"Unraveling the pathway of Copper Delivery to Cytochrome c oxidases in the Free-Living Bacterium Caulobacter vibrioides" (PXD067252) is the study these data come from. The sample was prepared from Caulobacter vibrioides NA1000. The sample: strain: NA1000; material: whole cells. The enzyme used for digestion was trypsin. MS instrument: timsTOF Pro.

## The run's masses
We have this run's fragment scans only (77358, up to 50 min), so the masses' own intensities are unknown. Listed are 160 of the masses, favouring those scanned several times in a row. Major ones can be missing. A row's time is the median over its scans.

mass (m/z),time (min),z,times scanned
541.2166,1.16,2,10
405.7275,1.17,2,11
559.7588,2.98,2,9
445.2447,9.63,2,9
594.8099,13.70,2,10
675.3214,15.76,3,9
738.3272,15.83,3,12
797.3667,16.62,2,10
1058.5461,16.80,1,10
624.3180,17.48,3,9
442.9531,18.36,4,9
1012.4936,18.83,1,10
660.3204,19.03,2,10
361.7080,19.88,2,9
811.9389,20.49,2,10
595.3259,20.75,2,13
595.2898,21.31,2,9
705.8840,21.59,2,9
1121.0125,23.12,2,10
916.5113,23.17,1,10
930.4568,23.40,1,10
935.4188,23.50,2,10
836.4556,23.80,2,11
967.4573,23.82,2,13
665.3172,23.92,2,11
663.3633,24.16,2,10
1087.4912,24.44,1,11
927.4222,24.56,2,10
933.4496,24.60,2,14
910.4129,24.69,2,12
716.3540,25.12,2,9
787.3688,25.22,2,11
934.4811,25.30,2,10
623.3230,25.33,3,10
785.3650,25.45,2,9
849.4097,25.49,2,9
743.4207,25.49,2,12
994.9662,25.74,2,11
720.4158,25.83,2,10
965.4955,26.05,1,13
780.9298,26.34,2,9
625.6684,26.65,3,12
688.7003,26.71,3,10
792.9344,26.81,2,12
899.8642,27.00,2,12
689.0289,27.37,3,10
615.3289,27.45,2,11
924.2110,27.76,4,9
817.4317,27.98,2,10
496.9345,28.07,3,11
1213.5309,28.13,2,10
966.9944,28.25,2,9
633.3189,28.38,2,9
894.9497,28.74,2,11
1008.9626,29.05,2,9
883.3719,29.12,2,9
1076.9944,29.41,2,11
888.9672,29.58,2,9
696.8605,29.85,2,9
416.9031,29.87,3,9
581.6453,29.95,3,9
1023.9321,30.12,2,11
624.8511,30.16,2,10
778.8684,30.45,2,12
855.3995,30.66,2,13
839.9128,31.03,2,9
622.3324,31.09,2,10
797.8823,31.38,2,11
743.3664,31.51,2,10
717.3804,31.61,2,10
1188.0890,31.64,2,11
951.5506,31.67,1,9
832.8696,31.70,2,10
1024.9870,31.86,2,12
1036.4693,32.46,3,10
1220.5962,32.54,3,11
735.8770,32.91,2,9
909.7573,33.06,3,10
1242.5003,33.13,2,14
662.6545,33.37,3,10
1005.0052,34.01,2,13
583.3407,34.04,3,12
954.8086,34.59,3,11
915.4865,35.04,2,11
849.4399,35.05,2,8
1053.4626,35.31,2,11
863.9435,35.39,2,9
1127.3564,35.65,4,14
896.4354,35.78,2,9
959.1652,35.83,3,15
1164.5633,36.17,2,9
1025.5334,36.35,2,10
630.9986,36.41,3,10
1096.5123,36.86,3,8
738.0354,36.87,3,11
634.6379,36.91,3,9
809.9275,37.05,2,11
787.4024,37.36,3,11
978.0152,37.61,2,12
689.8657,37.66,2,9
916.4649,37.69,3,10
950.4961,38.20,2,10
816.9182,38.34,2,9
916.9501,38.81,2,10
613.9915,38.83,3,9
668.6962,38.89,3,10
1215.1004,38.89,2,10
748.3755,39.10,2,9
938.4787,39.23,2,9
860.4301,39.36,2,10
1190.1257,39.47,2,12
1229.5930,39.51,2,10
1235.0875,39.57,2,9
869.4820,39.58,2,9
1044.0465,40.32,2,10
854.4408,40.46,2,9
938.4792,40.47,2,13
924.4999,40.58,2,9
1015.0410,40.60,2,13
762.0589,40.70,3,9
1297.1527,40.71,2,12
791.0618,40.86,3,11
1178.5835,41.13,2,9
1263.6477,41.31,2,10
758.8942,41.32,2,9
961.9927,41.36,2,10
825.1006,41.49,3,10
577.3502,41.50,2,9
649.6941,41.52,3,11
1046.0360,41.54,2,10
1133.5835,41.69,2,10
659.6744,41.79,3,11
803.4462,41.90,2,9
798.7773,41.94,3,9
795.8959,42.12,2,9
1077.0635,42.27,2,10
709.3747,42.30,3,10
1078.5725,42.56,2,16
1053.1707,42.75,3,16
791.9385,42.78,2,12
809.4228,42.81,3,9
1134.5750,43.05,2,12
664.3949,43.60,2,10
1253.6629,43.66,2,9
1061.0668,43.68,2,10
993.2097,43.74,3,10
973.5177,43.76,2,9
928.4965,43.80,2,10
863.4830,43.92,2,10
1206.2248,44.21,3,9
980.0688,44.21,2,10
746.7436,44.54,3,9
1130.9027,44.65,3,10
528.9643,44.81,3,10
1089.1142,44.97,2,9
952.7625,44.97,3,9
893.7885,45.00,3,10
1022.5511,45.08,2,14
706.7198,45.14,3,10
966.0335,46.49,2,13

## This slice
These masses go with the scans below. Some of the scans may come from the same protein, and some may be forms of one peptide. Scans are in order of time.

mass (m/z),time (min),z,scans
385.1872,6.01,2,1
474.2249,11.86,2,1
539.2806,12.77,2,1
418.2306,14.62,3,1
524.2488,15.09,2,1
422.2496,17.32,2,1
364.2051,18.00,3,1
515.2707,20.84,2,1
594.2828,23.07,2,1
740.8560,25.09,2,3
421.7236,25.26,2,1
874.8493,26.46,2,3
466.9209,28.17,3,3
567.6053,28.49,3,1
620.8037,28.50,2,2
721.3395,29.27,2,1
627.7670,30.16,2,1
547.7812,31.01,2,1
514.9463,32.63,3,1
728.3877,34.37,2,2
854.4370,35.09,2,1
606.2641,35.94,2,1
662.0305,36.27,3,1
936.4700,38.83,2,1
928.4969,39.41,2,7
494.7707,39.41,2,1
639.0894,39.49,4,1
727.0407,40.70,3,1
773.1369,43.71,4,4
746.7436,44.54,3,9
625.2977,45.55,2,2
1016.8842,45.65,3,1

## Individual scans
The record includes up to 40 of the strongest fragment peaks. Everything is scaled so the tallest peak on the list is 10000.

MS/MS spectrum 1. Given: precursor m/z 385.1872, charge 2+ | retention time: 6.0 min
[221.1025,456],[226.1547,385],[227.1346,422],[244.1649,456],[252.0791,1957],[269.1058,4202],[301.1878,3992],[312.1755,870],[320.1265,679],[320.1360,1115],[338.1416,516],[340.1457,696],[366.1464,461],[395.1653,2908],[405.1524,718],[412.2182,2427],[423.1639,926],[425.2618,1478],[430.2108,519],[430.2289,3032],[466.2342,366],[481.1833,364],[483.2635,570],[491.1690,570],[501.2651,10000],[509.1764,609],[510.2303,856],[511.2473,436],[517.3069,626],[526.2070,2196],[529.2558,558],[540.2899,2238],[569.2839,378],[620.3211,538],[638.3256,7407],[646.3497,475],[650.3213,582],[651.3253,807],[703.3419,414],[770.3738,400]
Call: MHAEGPK
Certainty: very strong, 99%
From: DNA-directed RNA polymerase subunit alpha (rpoA, B8H4F8)
Fragment ions: 244.1649 y2; 301.1878 y3; 430.2289 y4; 501.2651 y5; 638.3256 y6; 269.1058 b2; 340.1457 b3; 526.2070 b5; 226.1547 y2-H2O; 412.2182 y4-H2O; 395.1653 internal HAEG

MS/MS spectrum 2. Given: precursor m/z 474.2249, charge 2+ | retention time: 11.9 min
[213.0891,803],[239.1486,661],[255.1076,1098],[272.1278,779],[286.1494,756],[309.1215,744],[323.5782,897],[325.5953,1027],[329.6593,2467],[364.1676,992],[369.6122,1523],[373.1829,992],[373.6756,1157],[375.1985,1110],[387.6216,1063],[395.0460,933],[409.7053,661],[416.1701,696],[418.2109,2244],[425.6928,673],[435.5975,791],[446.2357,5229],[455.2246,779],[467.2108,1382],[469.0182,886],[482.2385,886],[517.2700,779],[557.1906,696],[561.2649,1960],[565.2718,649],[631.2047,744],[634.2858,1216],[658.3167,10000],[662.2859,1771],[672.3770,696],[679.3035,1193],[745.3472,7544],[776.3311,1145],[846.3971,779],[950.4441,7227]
Call: TTSPDAAER
Certainty: very strong, 99%
From: NADH-ubiquinone oxidoreductase (CCNA_03538, A0A0H3CF78)
Fragment ions: 375.1985 y3; 446.2357 y4; 561.2649 y5; 658.3167 y6; 329.6593 y6(2+); 745.3472 y7; 846.3971 y8; 286.1494 y2-H2O; 272.1278 b3-H2O; 213.0891 internal PD

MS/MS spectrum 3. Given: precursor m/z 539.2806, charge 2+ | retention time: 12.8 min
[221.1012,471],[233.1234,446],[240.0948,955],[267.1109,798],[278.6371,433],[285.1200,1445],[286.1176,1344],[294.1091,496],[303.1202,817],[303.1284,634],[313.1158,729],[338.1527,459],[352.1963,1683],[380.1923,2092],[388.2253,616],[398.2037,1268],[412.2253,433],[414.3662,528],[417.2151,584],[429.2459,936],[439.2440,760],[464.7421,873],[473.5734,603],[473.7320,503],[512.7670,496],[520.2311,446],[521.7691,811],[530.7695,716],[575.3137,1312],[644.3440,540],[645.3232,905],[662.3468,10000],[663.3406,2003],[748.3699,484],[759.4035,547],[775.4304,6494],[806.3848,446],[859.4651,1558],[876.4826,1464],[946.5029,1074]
Call: GGSTISQQTAK
Certainty: strong, 90%
From: Biosynthetic peptidoglycan transglycosylase (mtgA, B8GYX9)
Fragment ions: 575.3137 y5; 662.3468 y6; 775.4304 y7; 388.2253 y7(2+); 876.4826 y8; 303.1284 b4; 429.2459 y4-H2O; 644.3440 y6-H2O; 645.3232 y6-NH3; 859.4651 y8-NH3; 285.1200 b4-H2O; 398.2037 b5-H2O; 530.7695 prec-NH3(2+)

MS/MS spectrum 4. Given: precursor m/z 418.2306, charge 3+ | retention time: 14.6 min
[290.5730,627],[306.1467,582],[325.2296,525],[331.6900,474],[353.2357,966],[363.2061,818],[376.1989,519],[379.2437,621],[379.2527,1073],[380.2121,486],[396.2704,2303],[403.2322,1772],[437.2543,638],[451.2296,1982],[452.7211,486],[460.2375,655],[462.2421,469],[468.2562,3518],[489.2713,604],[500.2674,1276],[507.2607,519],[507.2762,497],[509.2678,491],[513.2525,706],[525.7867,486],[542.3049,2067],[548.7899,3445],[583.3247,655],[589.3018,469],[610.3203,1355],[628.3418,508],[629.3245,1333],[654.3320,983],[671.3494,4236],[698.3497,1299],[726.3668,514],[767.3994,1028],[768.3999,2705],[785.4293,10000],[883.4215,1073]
Call: RPVDPERVER
Certainty: very strong, 99%
From: Transcriptional repressor NrdR (nrdR, B8H533)
Fragment ions: 403.2322 y3; 785.4293 y6; 500.2674 y8(2+); 548.7899 y9(2+); 353.2357 b3; 468.2562 b4; 542.3049 y4-NH3; 671.3494 y5-NH3; 768.3999 y6-NH3; 883.4215 y7-NH3; 451.2296 b4-NH3; 325.2296 a3

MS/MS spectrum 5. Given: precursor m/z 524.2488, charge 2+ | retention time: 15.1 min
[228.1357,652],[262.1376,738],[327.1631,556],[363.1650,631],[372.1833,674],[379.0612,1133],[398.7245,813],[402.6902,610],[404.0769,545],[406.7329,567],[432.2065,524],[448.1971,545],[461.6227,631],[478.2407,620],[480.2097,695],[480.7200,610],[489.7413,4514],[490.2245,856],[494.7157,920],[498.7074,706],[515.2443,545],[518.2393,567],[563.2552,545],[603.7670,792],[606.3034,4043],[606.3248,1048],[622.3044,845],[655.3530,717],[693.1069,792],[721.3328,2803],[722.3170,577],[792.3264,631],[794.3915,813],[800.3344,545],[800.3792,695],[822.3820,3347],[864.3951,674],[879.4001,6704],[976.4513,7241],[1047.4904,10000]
Call: APGTDQATMR
Certainty: very strong, 99%
From: Luciferase-like monooxygenase (CCNA_02034, A0A0H3C8T7)
Fragment ions: 478.2407 y4; 606.3034 y5; 721.3328 y6; 822.3820 y7; 879.4001 y8; 976.4513 y9; 327.1631 b4; 402.6902 y7-H2O(2+); 480.2097 y9-NH3(2+); 515.2443 prec-H2O(2+); 1047.4904 prec

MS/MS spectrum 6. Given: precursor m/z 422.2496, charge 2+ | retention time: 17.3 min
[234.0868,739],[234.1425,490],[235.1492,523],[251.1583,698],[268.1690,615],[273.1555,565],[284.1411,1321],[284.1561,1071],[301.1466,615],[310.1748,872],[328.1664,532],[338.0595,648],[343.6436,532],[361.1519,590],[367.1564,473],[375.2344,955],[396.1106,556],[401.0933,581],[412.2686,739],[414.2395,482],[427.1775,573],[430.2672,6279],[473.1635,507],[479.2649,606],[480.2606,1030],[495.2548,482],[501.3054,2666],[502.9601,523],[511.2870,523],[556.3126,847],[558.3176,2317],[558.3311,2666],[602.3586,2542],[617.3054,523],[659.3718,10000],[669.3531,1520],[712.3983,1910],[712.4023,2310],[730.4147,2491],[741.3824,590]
Call: LATGAPVSK
Certainty: very strong, 99%
From: Corrinoid adenosyltransferase (CCNA_00766, A0A0H3C685)
Fragment ions: 234.1425 y2; 430.2672 y4; 501.3054 y5; 251.1583 y5(2+); 558.3311 y6; 659.3718 y7; 730.4147 y8; 414.2395 b5; 511.2870 b6; 712.3983 y8-H2O; 268.1690 b3-H2O

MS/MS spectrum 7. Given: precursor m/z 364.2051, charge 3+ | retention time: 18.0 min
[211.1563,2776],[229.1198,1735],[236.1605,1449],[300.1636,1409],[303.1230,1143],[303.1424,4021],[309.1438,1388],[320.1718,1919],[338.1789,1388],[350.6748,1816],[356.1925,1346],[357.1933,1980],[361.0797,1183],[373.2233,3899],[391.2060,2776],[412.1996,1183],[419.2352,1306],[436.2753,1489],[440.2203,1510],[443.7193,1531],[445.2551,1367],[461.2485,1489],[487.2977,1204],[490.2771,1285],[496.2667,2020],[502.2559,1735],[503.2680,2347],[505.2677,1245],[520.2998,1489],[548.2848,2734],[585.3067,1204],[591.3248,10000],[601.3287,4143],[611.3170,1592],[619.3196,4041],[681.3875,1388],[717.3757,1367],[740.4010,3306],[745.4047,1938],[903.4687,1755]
Call: VAYRVEPTR
Certainty: very strong, 98%
From: DNA-directed RNA polymerase subunit alpha (rpoA, B8H4F8)
Fragment ions: 373.2233 y3; 502.2559 y4; 601.3287 y5; 496.2667 y8(2+); 490.2771 b4; 356.1925 y3-NH3; 740.4010 y6-NH3; 903.4687 y7-NH3; 391.2060 internal AYR; 548.2848 internal YRVE

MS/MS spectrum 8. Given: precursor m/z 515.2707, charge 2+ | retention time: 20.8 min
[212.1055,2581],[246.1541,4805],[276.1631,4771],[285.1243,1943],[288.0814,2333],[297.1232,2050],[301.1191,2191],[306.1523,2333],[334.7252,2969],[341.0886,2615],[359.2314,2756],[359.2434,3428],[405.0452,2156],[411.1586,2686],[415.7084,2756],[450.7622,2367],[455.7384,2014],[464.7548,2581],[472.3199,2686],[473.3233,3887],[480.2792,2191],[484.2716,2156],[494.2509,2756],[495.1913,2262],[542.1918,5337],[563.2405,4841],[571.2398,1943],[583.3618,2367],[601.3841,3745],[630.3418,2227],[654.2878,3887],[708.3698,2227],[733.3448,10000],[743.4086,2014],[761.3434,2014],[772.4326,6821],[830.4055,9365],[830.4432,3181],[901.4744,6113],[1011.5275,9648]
Call: QEGDQIIAR
Certainty: very strong, 99%
From: Uncharacterized protein (CCNA_03773, A0A0H3CFW6)
Fragment ions: 246.1541 y2; 359.2434 y3; 472.3199 y4; 772.4326 y7; 901.4744 y8; 583.3618 y5-NH3; 297.1232 b3-H2O

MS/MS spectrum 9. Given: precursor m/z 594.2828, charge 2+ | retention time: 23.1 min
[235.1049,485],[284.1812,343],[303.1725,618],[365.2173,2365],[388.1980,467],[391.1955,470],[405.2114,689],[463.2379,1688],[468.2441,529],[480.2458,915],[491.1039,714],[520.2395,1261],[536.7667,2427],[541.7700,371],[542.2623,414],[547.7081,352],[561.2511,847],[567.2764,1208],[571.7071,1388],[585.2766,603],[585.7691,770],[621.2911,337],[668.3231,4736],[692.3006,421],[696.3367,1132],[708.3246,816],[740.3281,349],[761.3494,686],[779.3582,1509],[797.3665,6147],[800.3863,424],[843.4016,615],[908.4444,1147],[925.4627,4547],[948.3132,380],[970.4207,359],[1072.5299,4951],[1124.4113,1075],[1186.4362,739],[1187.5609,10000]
Call: DFKETSDFAK
Certainty: very strong, 99%
From: Transcriptional repressor NrdR (nrdR, B8H533)
Fragment ions: 365.2173 y3; 480.2458 y4; 567.2764 y5; 668.3231 y6; 797.3665 y7; 925.4627 y8; 463.2379 y8(2+); 1072.5299 y9; 536.7667 y9(2+); 391.1955 b3; 520.2395 b4; 621.2911 b5; 708.3246 b6; 970.4207 b8; 779.3582 y7-H2O; 908.4444 y8-NH3; 235.1049 a2; 585.2766 prec-H2O(2+); 585.7691 prec-NH3(2+); 1187.5609 prec; 405.2114 internal FKE

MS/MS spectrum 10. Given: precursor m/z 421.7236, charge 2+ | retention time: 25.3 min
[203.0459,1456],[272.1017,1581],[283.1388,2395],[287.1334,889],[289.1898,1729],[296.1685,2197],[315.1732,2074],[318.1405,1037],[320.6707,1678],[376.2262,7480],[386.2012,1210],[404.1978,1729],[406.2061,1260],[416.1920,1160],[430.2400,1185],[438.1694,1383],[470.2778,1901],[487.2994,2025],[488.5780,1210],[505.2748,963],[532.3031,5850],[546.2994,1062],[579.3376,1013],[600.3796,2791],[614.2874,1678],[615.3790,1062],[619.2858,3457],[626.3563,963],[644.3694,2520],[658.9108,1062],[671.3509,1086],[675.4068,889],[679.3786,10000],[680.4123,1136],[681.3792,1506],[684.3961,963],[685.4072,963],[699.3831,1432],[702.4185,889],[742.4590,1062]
Call: YFGVSAAK
Certainty: strong, 95%
From: Biosynthetic peptidoglycan transglycosylase (mtgA, B8GYX9)
Fragment ions: 289.1898 y3; 376.2262 y4; 532.3031 y6; 679.3786 y7; 283.1388 a2

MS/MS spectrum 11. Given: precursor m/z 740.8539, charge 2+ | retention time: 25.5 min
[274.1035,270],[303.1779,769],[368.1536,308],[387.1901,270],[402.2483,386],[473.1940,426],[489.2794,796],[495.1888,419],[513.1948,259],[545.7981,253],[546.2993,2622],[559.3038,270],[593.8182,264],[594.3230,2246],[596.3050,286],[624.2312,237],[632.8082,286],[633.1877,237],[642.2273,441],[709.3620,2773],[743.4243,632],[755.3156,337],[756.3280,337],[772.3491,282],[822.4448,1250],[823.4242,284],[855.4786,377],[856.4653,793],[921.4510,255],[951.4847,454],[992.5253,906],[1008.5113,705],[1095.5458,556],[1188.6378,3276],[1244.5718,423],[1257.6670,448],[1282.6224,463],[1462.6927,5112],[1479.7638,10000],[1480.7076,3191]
Call: none found

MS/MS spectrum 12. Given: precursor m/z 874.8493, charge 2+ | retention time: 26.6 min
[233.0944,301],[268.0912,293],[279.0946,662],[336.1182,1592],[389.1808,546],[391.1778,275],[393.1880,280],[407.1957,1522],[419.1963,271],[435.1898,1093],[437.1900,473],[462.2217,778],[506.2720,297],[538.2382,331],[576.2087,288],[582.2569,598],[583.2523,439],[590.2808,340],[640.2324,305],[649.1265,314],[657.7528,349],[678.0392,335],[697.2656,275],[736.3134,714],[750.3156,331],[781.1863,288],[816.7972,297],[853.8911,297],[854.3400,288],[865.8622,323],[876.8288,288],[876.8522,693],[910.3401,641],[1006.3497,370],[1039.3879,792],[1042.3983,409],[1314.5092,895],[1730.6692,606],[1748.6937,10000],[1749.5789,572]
Call: no confident match

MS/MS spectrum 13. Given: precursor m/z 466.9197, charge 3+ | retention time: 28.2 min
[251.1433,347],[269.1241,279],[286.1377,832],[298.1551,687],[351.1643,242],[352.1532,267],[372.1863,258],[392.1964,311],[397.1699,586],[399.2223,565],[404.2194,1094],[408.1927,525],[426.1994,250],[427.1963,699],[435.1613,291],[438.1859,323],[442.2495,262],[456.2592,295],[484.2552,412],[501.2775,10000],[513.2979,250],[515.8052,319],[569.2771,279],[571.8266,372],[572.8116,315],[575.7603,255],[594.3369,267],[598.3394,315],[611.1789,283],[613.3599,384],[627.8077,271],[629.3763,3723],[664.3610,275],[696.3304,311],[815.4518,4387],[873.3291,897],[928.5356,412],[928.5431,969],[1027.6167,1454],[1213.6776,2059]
Call: GQADVLWKPGATR
Certainty: very strong, 99%
From: Corrinoid adenosyltransferase (CCNA_00766, A0A0H3C685)
Fragment ions: 404.2194 y4; 501.2775 y5; 251.1433 y5(2+); 629.3763 y6; 815.4518 y7; 928.5356 y8; 1027.6167 y9; 571.8266 y10(2+); 1213.6776 y11; 484.2552 y5-NH3; 399.2223 y7-H2O(2+); 456.2592 y8-NH3(2+); 598.3394 y11-H2O(2+)

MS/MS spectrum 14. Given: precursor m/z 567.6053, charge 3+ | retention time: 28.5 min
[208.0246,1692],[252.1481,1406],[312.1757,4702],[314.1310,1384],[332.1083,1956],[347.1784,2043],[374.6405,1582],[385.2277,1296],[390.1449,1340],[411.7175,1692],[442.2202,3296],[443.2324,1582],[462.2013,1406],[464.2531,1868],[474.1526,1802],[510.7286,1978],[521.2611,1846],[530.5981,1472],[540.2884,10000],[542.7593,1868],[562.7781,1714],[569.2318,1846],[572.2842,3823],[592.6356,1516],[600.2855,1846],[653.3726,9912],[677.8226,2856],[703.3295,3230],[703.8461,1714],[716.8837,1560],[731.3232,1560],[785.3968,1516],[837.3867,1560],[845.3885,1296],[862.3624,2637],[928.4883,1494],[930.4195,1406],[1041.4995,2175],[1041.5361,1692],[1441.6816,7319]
Call: MKSPDTDSWLVEHR
Certainty: very strong, 99%
From: Replication restart protein PriA (priA, A0A0H3C3D4)
Fragment ions: 312.1757 y2; 540.2884 y4; 653.3726 y5; 1041.4995 y8; 521.2611 y8(2+); 677.8226 y11(2+); 1441.6816 y12; 785.3968 y13(2+); 347.1784 b3; 862.3624 b8; 411.7175 y6-NH3(2+); 562.7781 y9-H2O(2+); 332.1083 internal DTD

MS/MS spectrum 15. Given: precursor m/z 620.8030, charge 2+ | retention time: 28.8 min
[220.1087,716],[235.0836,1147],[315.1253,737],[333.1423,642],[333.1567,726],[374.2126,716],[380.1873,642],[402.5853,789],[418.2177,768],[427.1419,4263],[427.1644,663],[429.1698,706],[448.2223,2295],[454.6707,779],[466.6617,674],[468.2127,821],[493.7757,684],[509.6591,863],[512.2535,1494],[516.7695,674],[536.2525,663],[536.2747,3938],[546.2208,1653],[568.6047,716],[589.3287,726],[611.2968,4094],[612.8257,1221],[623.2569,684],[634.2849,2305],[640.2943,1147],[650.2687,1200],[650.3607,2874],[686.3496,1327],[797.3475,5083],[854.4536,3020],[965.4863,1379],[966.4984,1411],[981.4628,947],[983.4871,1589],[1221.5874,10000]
Call: QEEGFIYQAR
Certainty: strong, 90%
From: Replication restart protein PriA (priA, A0A0H3C3D4)
Fragment ions: 374.2126 y3; 650.3607 y5; 854.4536 y7; 983.4871 y8; 965.4863 y8-H2O; 427.1419 b4-NH3; 966.4984 y8-H2O M+1

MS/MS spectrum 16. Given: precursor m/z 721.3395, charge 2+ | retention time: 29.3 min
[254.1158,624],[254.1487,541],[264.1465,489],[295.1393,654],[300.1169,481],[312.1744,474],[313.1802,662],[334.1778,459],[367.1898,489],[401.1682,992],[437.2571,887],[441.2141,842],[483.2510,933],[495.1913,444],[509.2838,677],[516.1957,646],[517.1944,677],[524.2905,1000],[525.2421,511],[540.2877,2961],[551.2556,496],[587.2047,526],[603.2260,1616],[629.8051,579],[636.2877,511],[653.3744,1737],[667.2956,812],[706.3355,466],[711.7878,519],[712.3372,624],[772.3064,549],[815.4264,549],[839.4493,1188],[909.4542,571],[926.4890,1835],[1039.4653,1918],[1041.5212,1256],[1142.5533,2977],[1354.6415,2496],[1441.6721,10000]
Against scan 14, this peptide measures about 259.13 Da lighter. Shared peaks include scan 14's y2, y4, y5 and y8. Shifted by that mass: scan 14's b8 to 603.2260 (b6 here).
Call: SPDTDSWLVEHR
Certainty: very strong, 99%
From: Replication restart protein PriA (priA, A0A0H3C3D4)
Fragment ions: 312.1744 y2; 441.2141 y3; 540.2877 y4; 653.3744 y5; 839.4493 y6; 926.4890 y7; 1041.5212 y8; 1142.5533 y9; 1354.6415 y11; 300.1169 b3; 401.1682 b4; 516.1957 b5; 603.2260 b6; 909.4542 y7-NH3; 712.3372 prec-H2O(2+); 1441.6721 prec

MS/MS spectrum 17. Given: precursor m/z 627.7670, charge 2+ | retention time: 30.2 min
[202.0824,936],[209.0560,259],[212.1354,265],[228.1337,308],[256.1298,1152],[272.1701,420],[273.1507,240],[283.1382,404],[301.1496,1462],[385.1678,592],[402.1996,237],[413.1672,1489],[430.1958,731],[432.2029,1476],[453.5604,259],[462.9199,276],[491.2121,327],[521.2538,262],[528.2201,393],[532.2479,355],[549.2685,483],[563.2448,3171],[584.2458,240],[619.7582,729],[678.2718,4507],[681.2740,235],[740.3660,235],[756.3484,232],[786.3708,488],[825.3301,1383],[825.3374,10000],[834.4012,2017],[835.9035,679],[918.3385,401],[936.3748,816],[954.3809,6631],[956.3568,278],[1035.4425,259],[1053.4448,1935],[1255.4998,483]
Call: SNVEFDMC[Carbamidomethyl]PR
Certainty: very strong, 99%
From: Zn finger TFIIB-family transcription factor (CCNA_02595, A0A0H3CCI4)
Fragment ions: 272.1701 y2; 432.2029 y3; 563.2448 y4; 678.2718 y5; 825.3374 y6; 413.1672 y6(2+); 954.3809 y7; 1053.4448 y8; 584.2458 y9(2+); 202.0824 b2; 301.1496 b3; 430.1958 b4; 936.3748 y7-H2O; 1035.4425 y8-H2O; 283.1382 b3-H2O; 273.1507 a3; 402.1996 a4; 491.2121 internal VEFD

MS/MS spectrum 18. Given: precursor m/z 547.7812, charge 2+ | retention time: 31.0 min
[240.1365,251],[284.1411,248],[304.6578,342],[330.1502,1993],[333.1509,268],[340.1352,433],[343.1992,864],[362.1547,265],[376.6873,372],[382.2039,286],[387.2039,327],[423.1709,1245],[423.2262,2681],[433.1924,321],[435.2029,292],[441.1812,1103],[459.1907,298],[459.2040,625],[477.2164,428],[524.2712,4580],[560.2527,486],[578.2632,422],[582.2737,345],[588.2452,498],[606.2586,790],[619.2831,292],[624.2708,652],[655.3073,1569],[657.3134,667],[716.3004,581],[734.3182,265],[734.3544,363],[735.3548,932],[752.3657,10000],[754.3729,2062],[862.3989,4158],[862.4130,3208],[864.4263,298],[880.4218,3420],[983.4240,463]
Call: TLQPMTFEK
Certainty: very strong, 99%
From: Glycerol-3-phosphate dehydrogenase [NAD(P)+] (gpsA, A0A0H3C4E8)
Fragment ions: 423.2262 y3; 524.2712 y4; 655.3073 y5; 752.3657 y6; 376.6873 y6(2+); 880.4218 y7; 343.1992 b3; 734.3544 y6-H2O; 862.4130 y7-H2O; 330.1502 internal PMT; 477.2164 internal PMTF; 606.2586 internal PMTFE

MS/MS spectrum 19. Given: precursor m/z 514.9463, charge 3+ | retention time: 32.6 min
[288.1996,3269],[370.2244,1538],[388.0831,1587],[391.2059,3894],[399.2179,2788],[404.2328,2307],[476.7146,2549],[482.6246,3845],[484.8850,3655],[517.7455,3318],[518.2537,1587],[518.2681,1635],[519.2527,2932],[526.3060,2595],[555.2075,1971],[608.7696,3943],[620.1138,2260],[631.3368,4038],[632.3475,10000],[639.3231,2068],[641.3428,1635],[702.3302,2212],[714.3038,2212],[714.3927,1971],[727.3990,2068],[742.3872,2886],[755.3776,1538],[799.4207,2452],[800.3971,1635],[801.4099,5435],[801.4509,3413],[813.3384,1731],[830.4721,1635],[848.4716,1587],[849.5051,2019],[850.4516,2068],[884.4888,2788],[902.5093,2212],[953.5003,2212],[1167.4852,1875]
Call: RPGSVGSTGLIDDLR
Certainty: strong, 90%
From: Uncharacterized protein (CCNA_03773, A0A0H3CFW6)
Fragment ions: 288.1996 y2; 518.2537 y4; 631.3368 y5; 801.4509 y7; 902.5093 y8; 641.3428 b7; 742.3872 b8; 799.4207 b9; 727.3990 y6-NH3; 884.4888 y8-H2O; 391.2059 b9-H2O(2+); 714.3927 a8

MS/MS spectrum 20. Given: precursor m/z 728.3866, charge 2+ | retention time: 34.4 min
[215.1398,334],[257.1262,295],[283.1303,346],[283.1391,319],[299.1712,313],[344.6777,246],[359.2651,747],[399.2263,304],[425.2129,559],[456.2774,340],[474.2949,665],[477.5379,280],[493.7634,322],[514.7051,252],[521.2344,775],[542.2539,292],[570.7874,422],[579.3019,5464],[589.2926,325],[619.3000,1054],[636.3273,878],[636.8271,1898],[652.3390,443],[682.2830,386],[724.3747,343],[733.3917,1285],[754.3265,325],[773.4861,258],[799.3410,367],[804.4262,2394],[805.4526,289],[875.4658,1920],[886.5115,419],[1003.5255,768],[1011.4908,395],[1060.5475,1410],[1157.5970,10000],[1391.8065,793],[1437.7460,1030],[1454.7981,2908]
Call: ALNPGQAAC[Carbamidomethyl]VDVLK
Certainty: very strong, 99%
From: Replication restart protein PriA (priA, A0A0H3C3D4)
Fragment ions: 359.2651 y3; 474.2949 y4; 733.3917 y6; 804.4262 y7; 875.4658 y8; 1003.5255 y9; 1060.5475 y10; 1157.5970 y11; 579.3019 y11(2+); 636.3273 y12(2+); 299.1712 b3; 652.3390 b7; 456.2774 y4-H2O; 570.7874 y11-NH3(2+); 257.1262 internal GQA; 283.1391 internal PGQ; 425.2129 internal PGQAA

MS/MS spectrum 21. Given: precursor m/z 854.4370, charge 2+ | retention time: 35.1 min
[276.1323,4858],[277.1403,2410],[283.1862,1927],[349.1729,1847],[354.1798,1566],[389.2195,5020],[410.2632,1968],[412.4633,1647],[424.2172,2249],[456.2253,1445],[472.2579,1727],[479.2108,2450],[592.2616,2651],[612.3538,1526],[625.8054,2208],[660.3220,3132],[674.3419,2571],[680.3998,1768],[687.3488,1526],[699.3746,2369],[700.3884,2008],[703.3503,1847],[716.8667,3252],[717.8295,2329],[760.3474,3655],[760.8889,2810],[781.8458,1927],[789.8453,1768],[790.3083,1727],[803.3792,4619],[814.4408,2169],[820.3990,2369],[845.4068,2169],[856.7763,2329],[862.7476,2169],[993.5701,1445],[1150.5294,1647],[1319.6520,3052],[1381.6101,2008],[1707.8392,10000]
Call: FGALPAEWHSGVSPPR
Certainty: strong, 90%
From: Replication restart protein PriA (priA, A0A0H3C3D4)
Fragment ions: 612.3538 y6; 699.3746 y7; 1319.6520 y12; 660.3220 y12(2+); 716.8667 y13(2+); 276.1323 b3; 389.2195 b4

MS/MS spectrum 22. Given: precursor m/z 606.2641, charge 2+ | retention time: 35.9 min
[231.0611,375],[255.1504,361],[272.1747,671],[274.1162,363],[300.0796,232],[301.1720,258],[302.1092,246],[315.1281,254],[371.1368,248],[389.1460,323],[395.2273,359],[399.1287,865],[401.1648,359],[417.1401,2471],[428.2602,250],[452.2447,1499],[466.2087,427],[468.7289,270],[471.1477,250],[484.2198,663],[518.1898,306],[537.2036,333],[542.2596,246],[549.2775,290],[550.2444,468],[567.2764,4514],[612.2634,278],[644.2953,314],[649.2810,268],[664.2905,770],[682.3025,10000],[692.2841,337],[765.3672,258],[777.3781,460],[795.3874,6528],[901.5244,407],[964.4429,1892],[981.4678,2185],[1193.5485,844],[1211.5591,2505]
Call: ASVEFDMC[Carbamidomethyl]PR
Certainty: very weak, 30%
From: a variant or close relative of Zn finger TFIIB-family transcription factor (CCNA_02595, A0A0H3CCI4), if the peptide is right
Fragment ions: 272.1747 y2; 649.2810 b6

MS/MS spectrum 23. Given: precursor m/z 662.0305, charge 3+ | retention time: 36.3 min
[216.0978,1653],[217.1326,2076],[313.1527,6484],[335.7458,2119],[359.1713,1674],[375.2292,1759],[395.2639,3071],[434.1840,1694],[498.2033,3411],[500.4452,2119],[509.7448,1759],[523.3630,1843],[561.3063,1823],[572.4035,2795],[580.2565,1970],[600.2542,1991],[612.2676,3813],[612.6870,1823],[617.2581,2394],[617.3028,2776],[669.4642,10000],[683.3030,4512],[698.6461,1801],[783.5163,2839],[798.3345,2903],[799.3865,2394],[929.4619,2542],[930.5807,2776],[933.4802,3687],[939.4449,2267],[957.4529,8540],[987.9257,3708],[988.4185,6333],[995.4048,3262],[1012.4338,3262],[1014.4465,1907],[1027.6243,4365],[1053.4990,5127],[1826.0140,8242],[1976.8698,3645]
Call: SADESKPELPFNPALLKK
Certainty: strong, 90%
From: DNA-directed RNA polymerase subunit alpha (rpoA, B8H4F8)
Fragment ions: 572.4035 y5; 669.4642 y6; 783.5163 y7; 930.5807 y8; 1027.6243 y9; 1826.0140 y16; 957.4529 b9; 600.2542 b6-H2O; 939.4449 b9-H2O; 929.4619 a9; 359.1713 internal PFN; 395.2639 internal PALL; 523.3630 internal PALLK

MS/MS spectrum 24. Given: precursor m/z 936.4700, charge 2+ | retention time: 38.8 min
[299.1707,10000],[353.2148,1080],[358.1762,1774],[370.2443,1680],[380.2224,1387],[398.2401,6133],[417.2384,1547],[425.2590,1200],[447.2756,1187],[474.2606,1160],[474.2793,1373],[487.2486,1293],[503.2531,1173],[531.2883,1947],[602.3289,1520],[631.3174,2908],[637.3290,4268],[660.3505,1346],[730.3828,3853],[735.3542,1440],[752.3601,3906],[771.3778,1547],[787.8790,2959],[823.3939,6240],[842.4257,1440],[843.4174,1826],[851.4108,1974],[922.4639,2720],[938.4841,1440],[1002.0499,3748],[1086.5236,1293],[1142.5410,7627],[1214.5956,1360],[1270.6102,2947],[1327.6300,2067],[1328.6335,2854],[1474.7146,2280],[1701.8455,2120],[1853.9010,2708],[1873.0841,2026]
Call: AVQVFGGAGYVADYGIER
Certainty: very strong, 99%
From: Acyl-CoA dehydrogenase, short-chain specific (CCNA_00436, A0A0H3C4N6)
Fragment ions: 417.2384 y3; 474.2606 y4; 637.3290 y5; 752.3601 y6; 823.3939 y7; 922.4639 y8; 1142.5410 y10; 1270.6102 y12; 1327.6300 y13; 1474.7146 y14; 1701.8455 y16; 851.4108 y16(2+); 299.1707 b3; 398.2401 b4; 602.3289 b6; 730.3828 b8; 842.4257 y16-H2O(2+); 380.2224 b4-H2O; 370.2443 a4; 1328.6335 y13 M+1

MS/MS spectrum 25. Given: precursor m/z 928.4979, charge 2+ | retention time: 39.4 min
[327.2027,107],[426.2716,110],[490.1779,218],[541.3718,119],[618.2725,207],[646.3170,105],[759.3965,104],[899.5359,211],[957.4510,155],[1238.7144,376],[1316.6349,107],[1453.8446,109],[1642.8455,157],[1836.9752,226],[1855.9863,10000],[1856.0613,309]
Relative to scan 23, the neutral mass is about 128.09 Da lighter. The peaks in common include that scan's b9. Moved by the same mass: that scan's y6 to 541.3718 (y5 here), y9 to 899.5359 (y8 here).
Call: SADESKPELPFNPALLK
Certainty: strong, 90%
From: DNA-directed RNA polymerase subunit alpha (rpoA, B8H4F8)
Fragment ions: 541.3718 y5; 899.5359 y8; 1238.7144 y11; 1453.8446 y13; 490.1779 b5; 618.2725 b6; 957.4510 b9; 1855.9863 prec
Likely interfering peptide: IVGGVLDQTNVLDEAGVR, charge 2, m/z 928.00; its peaks: 327.2027 b4; 426.2716 b5; 646.3170 y6; 759.3965 y7; 1642.8455 y16

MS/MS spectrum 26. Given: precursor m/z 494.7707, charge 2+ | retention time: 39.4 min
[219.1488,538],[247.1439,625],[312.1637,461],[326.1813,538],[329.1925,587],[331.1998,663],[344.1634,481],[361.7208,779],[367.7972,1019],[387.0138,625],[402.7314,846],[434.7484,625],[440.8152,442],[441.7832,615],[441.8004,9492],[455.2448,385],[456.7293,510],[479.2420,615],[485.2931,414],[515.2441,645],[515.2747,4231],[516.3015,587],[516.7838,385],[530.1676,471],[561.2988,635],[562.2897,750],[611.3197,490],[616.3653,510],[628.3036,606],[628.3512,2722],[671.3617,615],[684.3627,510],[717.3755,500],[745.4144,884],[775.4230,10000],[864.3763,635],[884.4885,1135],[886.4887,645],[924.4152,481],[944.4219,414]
Call: NVFLWPGR
Certainty: very strong, 99%
From: Biosynthetic peptidoglycan transglycosylase (mtgA, B8GYX9)
Fragment ions: 329.1925 y3; 515.2747 y4; 628.3512 y5; 775.4230 y6; 312.1637 y3-NH3; 611.3197 y5-NH3; 344.1634 b3-NH3

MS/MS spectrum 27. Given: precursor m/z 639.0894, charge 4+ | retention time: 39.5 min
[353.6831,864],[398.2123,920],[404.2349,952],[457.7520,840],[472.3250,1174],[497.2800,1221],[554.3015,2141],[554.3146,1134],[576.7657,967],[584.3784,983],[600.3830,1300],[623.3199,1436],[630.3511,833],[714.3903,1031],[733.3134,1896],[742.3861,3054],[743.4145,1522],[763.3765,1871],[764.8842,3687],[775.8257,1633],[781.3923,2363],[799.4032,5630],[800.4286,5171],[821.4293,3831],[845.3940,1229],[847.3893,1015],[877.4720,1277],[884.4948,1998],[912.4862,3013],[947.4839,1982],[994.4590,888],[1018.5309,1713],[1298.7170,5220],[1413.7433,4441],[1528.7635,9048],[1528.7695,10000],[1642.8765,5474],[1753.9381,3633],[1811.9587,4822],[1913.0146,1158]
Compared with scan 19, the neutral mass is about 1010.51 Da heavier. Shared peaks include scan 19's b8 and b9. Moved by the same mass: scan 19's y2 to 1298.7170 (y11 here), y4 to 1528.7695 (y13 here), y7 to 1811.9587 (y16 here), y8 to 1913.0146 (y17 here).
Call: RPGSVGSTGLIDDLRQEGDQIIAR
Certainty: very strong, 99%
From: Uncharacterized protein (CCNA_03773, A0A0H3CFW6)
Fragment ions: 472.3250 y4; 600.3830 y5; 1298.7170 y11; 1413.7433 y12; 1528.7695 y13; 764.8842 y13(2+); 821.4293 y14(2+); 1811.9587 y16; 1913.0146 y17; 398.2123 b4; 497.2800 b5; 554.3015 b6; 742.3861 b8; 799.4032 b9; 912.4862 b10; 623.3199 b7-H2O; 781.3923 b9-H2O; 714.3903 a8; 884.4948 a10

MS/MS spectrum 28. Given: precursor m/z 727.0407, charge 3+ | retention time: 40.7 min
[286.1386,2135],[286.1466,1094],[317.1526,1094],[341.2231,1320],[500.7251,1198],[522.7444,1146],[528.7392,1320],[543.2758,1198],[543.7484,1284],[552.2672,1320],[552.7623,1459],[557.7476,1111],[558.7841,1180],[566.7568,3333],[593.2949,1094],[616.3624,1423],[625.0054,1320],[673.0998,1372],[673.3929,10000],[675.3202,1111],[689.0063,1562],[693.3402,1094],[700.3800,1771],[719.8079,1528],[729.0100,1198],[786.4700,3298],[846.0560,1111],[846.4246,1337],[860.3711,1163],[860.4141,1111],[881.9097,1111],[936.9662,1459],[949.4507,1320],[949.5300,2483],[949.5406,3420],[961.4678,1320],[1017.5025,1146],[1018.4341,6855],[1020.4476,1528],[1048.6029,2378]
Call: SAN[Deamidated]C[Carbamidomethyl]LKNDNIVYIGDLIQK
Certainty: weak, 50%
Alternative assignments: SANC[Carbamidomethyl]LKNDN[Deamidated]IVYIGDLIQK (very weak, 20%); SANC[Carbamidomethyl]LKN[Deamidated]DNIVYIGDLIQK (very weak, 10%)
Too few site-determining ions to place the modification firmly.
From: DNA-directed RNA polymerase subunit alpha (rpoA, B8H4F8), if the peptide is right
Fragment ions (best match): 616.3624 y5; 673.3929 y6; 786.4700 y7; 949.5406 y8; 1048.6029 y9; 675.3202 b6; 1018.4341 b9; 557.7476 b10-NH3(2+)

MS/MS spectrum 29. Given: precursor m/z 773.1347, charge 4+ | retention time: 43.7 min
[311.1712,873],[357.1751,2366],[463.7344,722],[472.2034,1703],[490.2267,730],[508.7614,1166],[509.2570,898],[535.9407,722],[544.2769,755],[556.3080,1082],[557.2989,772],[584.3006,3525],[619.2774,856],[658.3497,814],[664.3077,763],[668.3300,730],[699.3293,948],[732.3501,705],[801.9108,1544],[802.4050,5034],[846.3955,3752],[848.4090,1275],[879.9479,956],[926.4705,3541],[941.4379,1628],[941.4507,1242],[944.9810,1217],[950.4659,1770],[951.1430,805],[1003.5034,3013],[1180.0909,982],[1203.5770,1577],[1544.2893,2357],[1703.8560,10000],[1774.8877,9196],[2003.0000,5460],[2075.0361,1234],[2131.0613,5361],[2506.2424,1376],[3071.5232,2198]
Call: IQNDLFDLGADLATPEQHGKPEWEPLR
Certainty: strong, 90%
From: Corrinoid adenosyltransferase (CCNA_00766, A0A0H3C685)
Fragment ions: 926.4705 y7; 463.7344 y7(2+); 556.3080 y9(2+); 801.9108 y13(2+); 1703.8560 y14; 1774.8877 y15; 2003.0000 y17; 668.3300 y17(3+); 2131.0613 y19; 1180.0909 y21(2+); 2506.2424 y22; 584.3006 b5; 846.3955 b7; 357.1751 internal DLGA; 490.2267 internal NDLF

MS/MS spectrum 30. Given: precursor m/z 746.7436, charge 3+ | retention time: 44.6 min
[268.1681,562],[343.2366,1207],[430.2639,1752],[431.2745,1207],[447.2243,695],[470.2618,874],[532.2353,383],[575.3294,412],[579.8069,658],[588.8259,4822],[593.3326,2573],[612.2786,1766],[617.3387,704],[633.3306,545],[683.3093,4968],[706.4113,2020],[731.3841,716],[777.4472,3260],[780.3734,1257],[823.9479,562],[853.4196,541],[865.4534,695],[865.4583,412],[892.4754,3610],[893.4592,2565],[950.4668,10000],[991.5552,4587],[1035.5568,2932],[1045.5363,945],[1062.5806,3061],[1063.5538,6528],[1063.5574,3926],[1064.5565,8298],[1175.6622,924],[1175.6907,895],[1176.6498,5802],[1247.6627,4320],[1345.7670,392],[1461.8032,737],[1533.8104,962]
Call: NRPEDAPIGLIAVDALYSPVK
Certainty: very strong, 99%
From: DNA-directed RNA polymerase subunit alpha (rpoA, B8H4F8)
Fragment ions: 343.2366 y3; 430.2639 y4; 593.3326 y5; 706.4113 y6; 777.4472 y7; 892.4754 y8; 991.5552 y9; 1062.5806 y10; 1175.6622 y11; 1345.7670 y13; 612.2786 b5; 683.3093 b6; 780.3734 b7; 893.4592 b8; 447.2243 b8(2+); 950.4668 b9; 1063.5538 b10; 1176.6498 b11; 588.8259 b11(2+); 1247.6627 b12; 731.3841 b14(2+); 575.3294 y5-H2O; 1045.5363 b10-H2O; 579.8069 b11-H2O(2+); 865.4534 a8; 1035.5568 a10; 1064.5565 b10 M+1

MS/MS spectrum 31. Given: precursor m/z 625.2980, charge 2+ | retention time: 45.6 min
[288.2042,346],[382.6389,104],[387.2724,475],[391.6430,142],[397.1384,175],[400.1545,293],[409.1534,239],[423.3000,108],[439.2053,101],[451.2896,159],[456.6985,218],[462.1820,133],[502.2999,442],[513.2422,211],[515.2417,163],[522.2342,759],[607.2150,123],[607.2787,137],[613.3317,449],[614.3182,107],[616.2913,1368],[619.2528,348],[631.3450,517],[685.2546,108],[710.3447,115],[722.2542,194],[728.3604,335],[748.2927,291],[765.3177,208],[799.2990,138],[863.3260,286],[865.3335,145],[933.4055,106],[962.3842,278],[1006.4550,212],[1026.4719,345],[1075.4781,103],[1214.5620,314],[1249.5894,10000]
Call: unidentified

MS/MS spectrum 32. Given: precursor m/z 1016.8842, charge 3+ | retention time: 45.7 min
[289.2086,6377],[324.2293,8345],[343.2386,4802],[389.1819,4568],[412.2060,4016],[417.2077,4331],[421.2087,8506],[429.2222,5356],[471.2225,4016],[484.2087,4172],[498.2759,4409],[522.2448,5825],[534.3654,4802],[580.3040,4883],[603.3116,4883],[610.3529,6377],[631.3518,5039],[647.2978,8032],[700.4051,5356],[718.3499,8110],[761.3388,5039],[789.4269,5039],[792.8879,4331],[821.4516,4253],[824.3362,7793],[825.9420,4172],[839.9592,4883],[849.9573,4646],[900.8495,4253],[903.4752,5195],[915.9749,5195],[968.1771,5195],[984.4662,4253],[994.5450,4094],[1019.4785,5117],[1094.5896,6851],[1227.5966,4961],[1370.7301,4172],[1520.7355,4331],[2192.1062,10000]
Call: ILPIPPPEPEAPTTPGAYLTTAQIYELR
Certainty: strong, 90%
From: Uncharacterized protein (CCNA_03773, A0A0H3CFW6)
Fragment ions: 580.3040 y4; 821.4516 y6; 1094.5896 y9; 1370.7301 y11; 2192.1062 y20; 324.2293 b3; 534.3654 b5; 789.4269 y14-H2O(2+); 839.9592 y15-H2O(2+); 389.1819 internal PGAY; 421.2087 internal PPPE; 603.3116 internal PGAYLT

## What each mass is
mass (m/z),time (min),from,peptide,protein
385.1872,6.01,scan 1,MHAEGPK,rpoA
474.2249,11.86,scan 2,TTSPDAAER,NADH-ubiquinone oxidoreductase (A0A0H3CF78)
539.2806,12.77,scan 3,GGSTISQQTAK,mtgA
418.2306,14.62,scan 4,RPVDPERVER,nrdR
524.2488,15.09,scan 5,APGTDQATMR,Luciferase-like monooxygenase (A0A0H3C8T7)
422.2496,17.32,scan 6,LATGAPVSK,Corrinoid adenosyltransferase (A0A0H3C685)
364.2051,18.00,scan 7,VAYRVEPTR,rpoA
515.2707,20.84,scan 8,QEGDQIIAR,Uncharacterized protein (A0A0H3CFW6)
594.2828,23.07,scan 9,DFKETSDFAK,nrdR
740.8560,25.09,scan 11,not assigned,-
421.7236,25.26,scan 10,YFGVSAAK,mtgA
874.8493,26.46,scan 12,not assigned,-
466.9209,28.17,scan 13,GQADVLWKPGATR,Corrinoid adenosyltransferase (A0A0H3C685)
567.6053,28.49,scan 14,MKSPDTDSWLVEHR,priA
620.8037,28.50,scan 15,QEEGFIYQAR,priA
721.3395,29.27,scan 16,SPDTDSWLVEHR,priA
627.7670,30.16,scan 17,SNVEFDMC[Carbamidomethyl]PR,Zn finger TFIIB-family transcription factor (A0A0H3CCI4)
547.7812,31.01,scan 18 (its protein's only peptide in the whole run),TLQPMTFEK,gpsA (rests on one peptide)
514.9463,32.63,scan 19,RPGSVGSTGLIDDLR,Uncharacterized protein (A0A0H3CFW6)
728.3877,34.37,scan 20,ALNPGQAAC[Carbamidomethyl]VDVLK,priA
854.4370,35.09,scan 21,FGALPAEWHSGVSPPR,priA
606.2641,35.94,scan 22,ASVEFDMC[Carbamidomethyl]PR (only a guess),"a variant or close relative of Zn finger TFIIB-family transcription factor (A0A0H3CCI4), if the peptide is right"
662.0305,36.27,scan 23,SADESKPELPFNPALLKK,rpoA
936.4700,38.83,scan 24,AVQVFGGAGYVADYGIER,"Acyl-CoA dehydrogenase, short-chain specific (A0A0H3C4N6)"
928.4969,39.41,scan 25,SADESKPELPFNPALLK,rpoA
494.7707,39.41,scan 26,NVFLWPGR,mtgA
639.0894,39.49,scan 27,RPGSVGSTGLIDDLRQEGDQIIAR,Uncharacterized protein (A0A0H3CFW6)
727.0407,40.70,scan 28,SAN[Deamidated]C[Carbamidomethyl]LKNDNIVYIGDLIQK (uncertain),"rpoA, if the peptide is right"
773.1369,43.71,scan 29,IQNDLFDLGADLATPEQHGKPEWEPLR,Corrinoid adenosyltransferase (A0A0H3C685)
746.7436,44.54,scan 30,NRPEDAPIGLIAVDALYSPVK,rpoA
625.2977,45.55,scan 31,not assigned,-
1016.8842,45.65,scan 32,ILPIPPPEPEAPTTPGAYLTTAQIYELR,Uncharacterized protein (A0A0H3CFW6)

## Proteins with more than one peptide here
- Scans 1, 7, 23, 25 and 30: 5 peptides of DNA-directed RNA polymerase subunit alpha (rpoA, B8H4F8). These scans cover residues 95-101, 160-180, 182-190 and 240-257 of its 338 residues. Scan 28 may belong here too.
- Scans 3, 10 and 26: 3 peptides of Biosynthetic peptidoglycan transglycosylase (mtgA, B8GYX9). These scans cover residues 104-122 and 170-177 of its 229 residues.
- Scans 4 and 9: 2 peptides of Transcriptional repressor NrdR (nrdR, B8H533). These scans cover residues 77-86 and 133-142 of its 157 residues.
- Scans 6, 13 and 29: 3 peptides of Corrinoid adenosyltransferase (CCNA_00766, A0A0H3C685). These scans cover residues 19-27, 65-91 and 180-192 of its 192 residues.
- Scans 8, 19, 27 and 32: 4 peptides of Uncharacterized protein (CCNA_03773, A0A0H3CFW6). These scans cover residues 161-188 and 241-264 of its 391 residues.
- Scans 14, 15, 16, 20 and 21: 5 peptides of Replication restart protein PriA (priA, A0A0H3C3D4). These scans cover residues 185-198, 259-274, 319-328 and 435-448 of its 719 residues.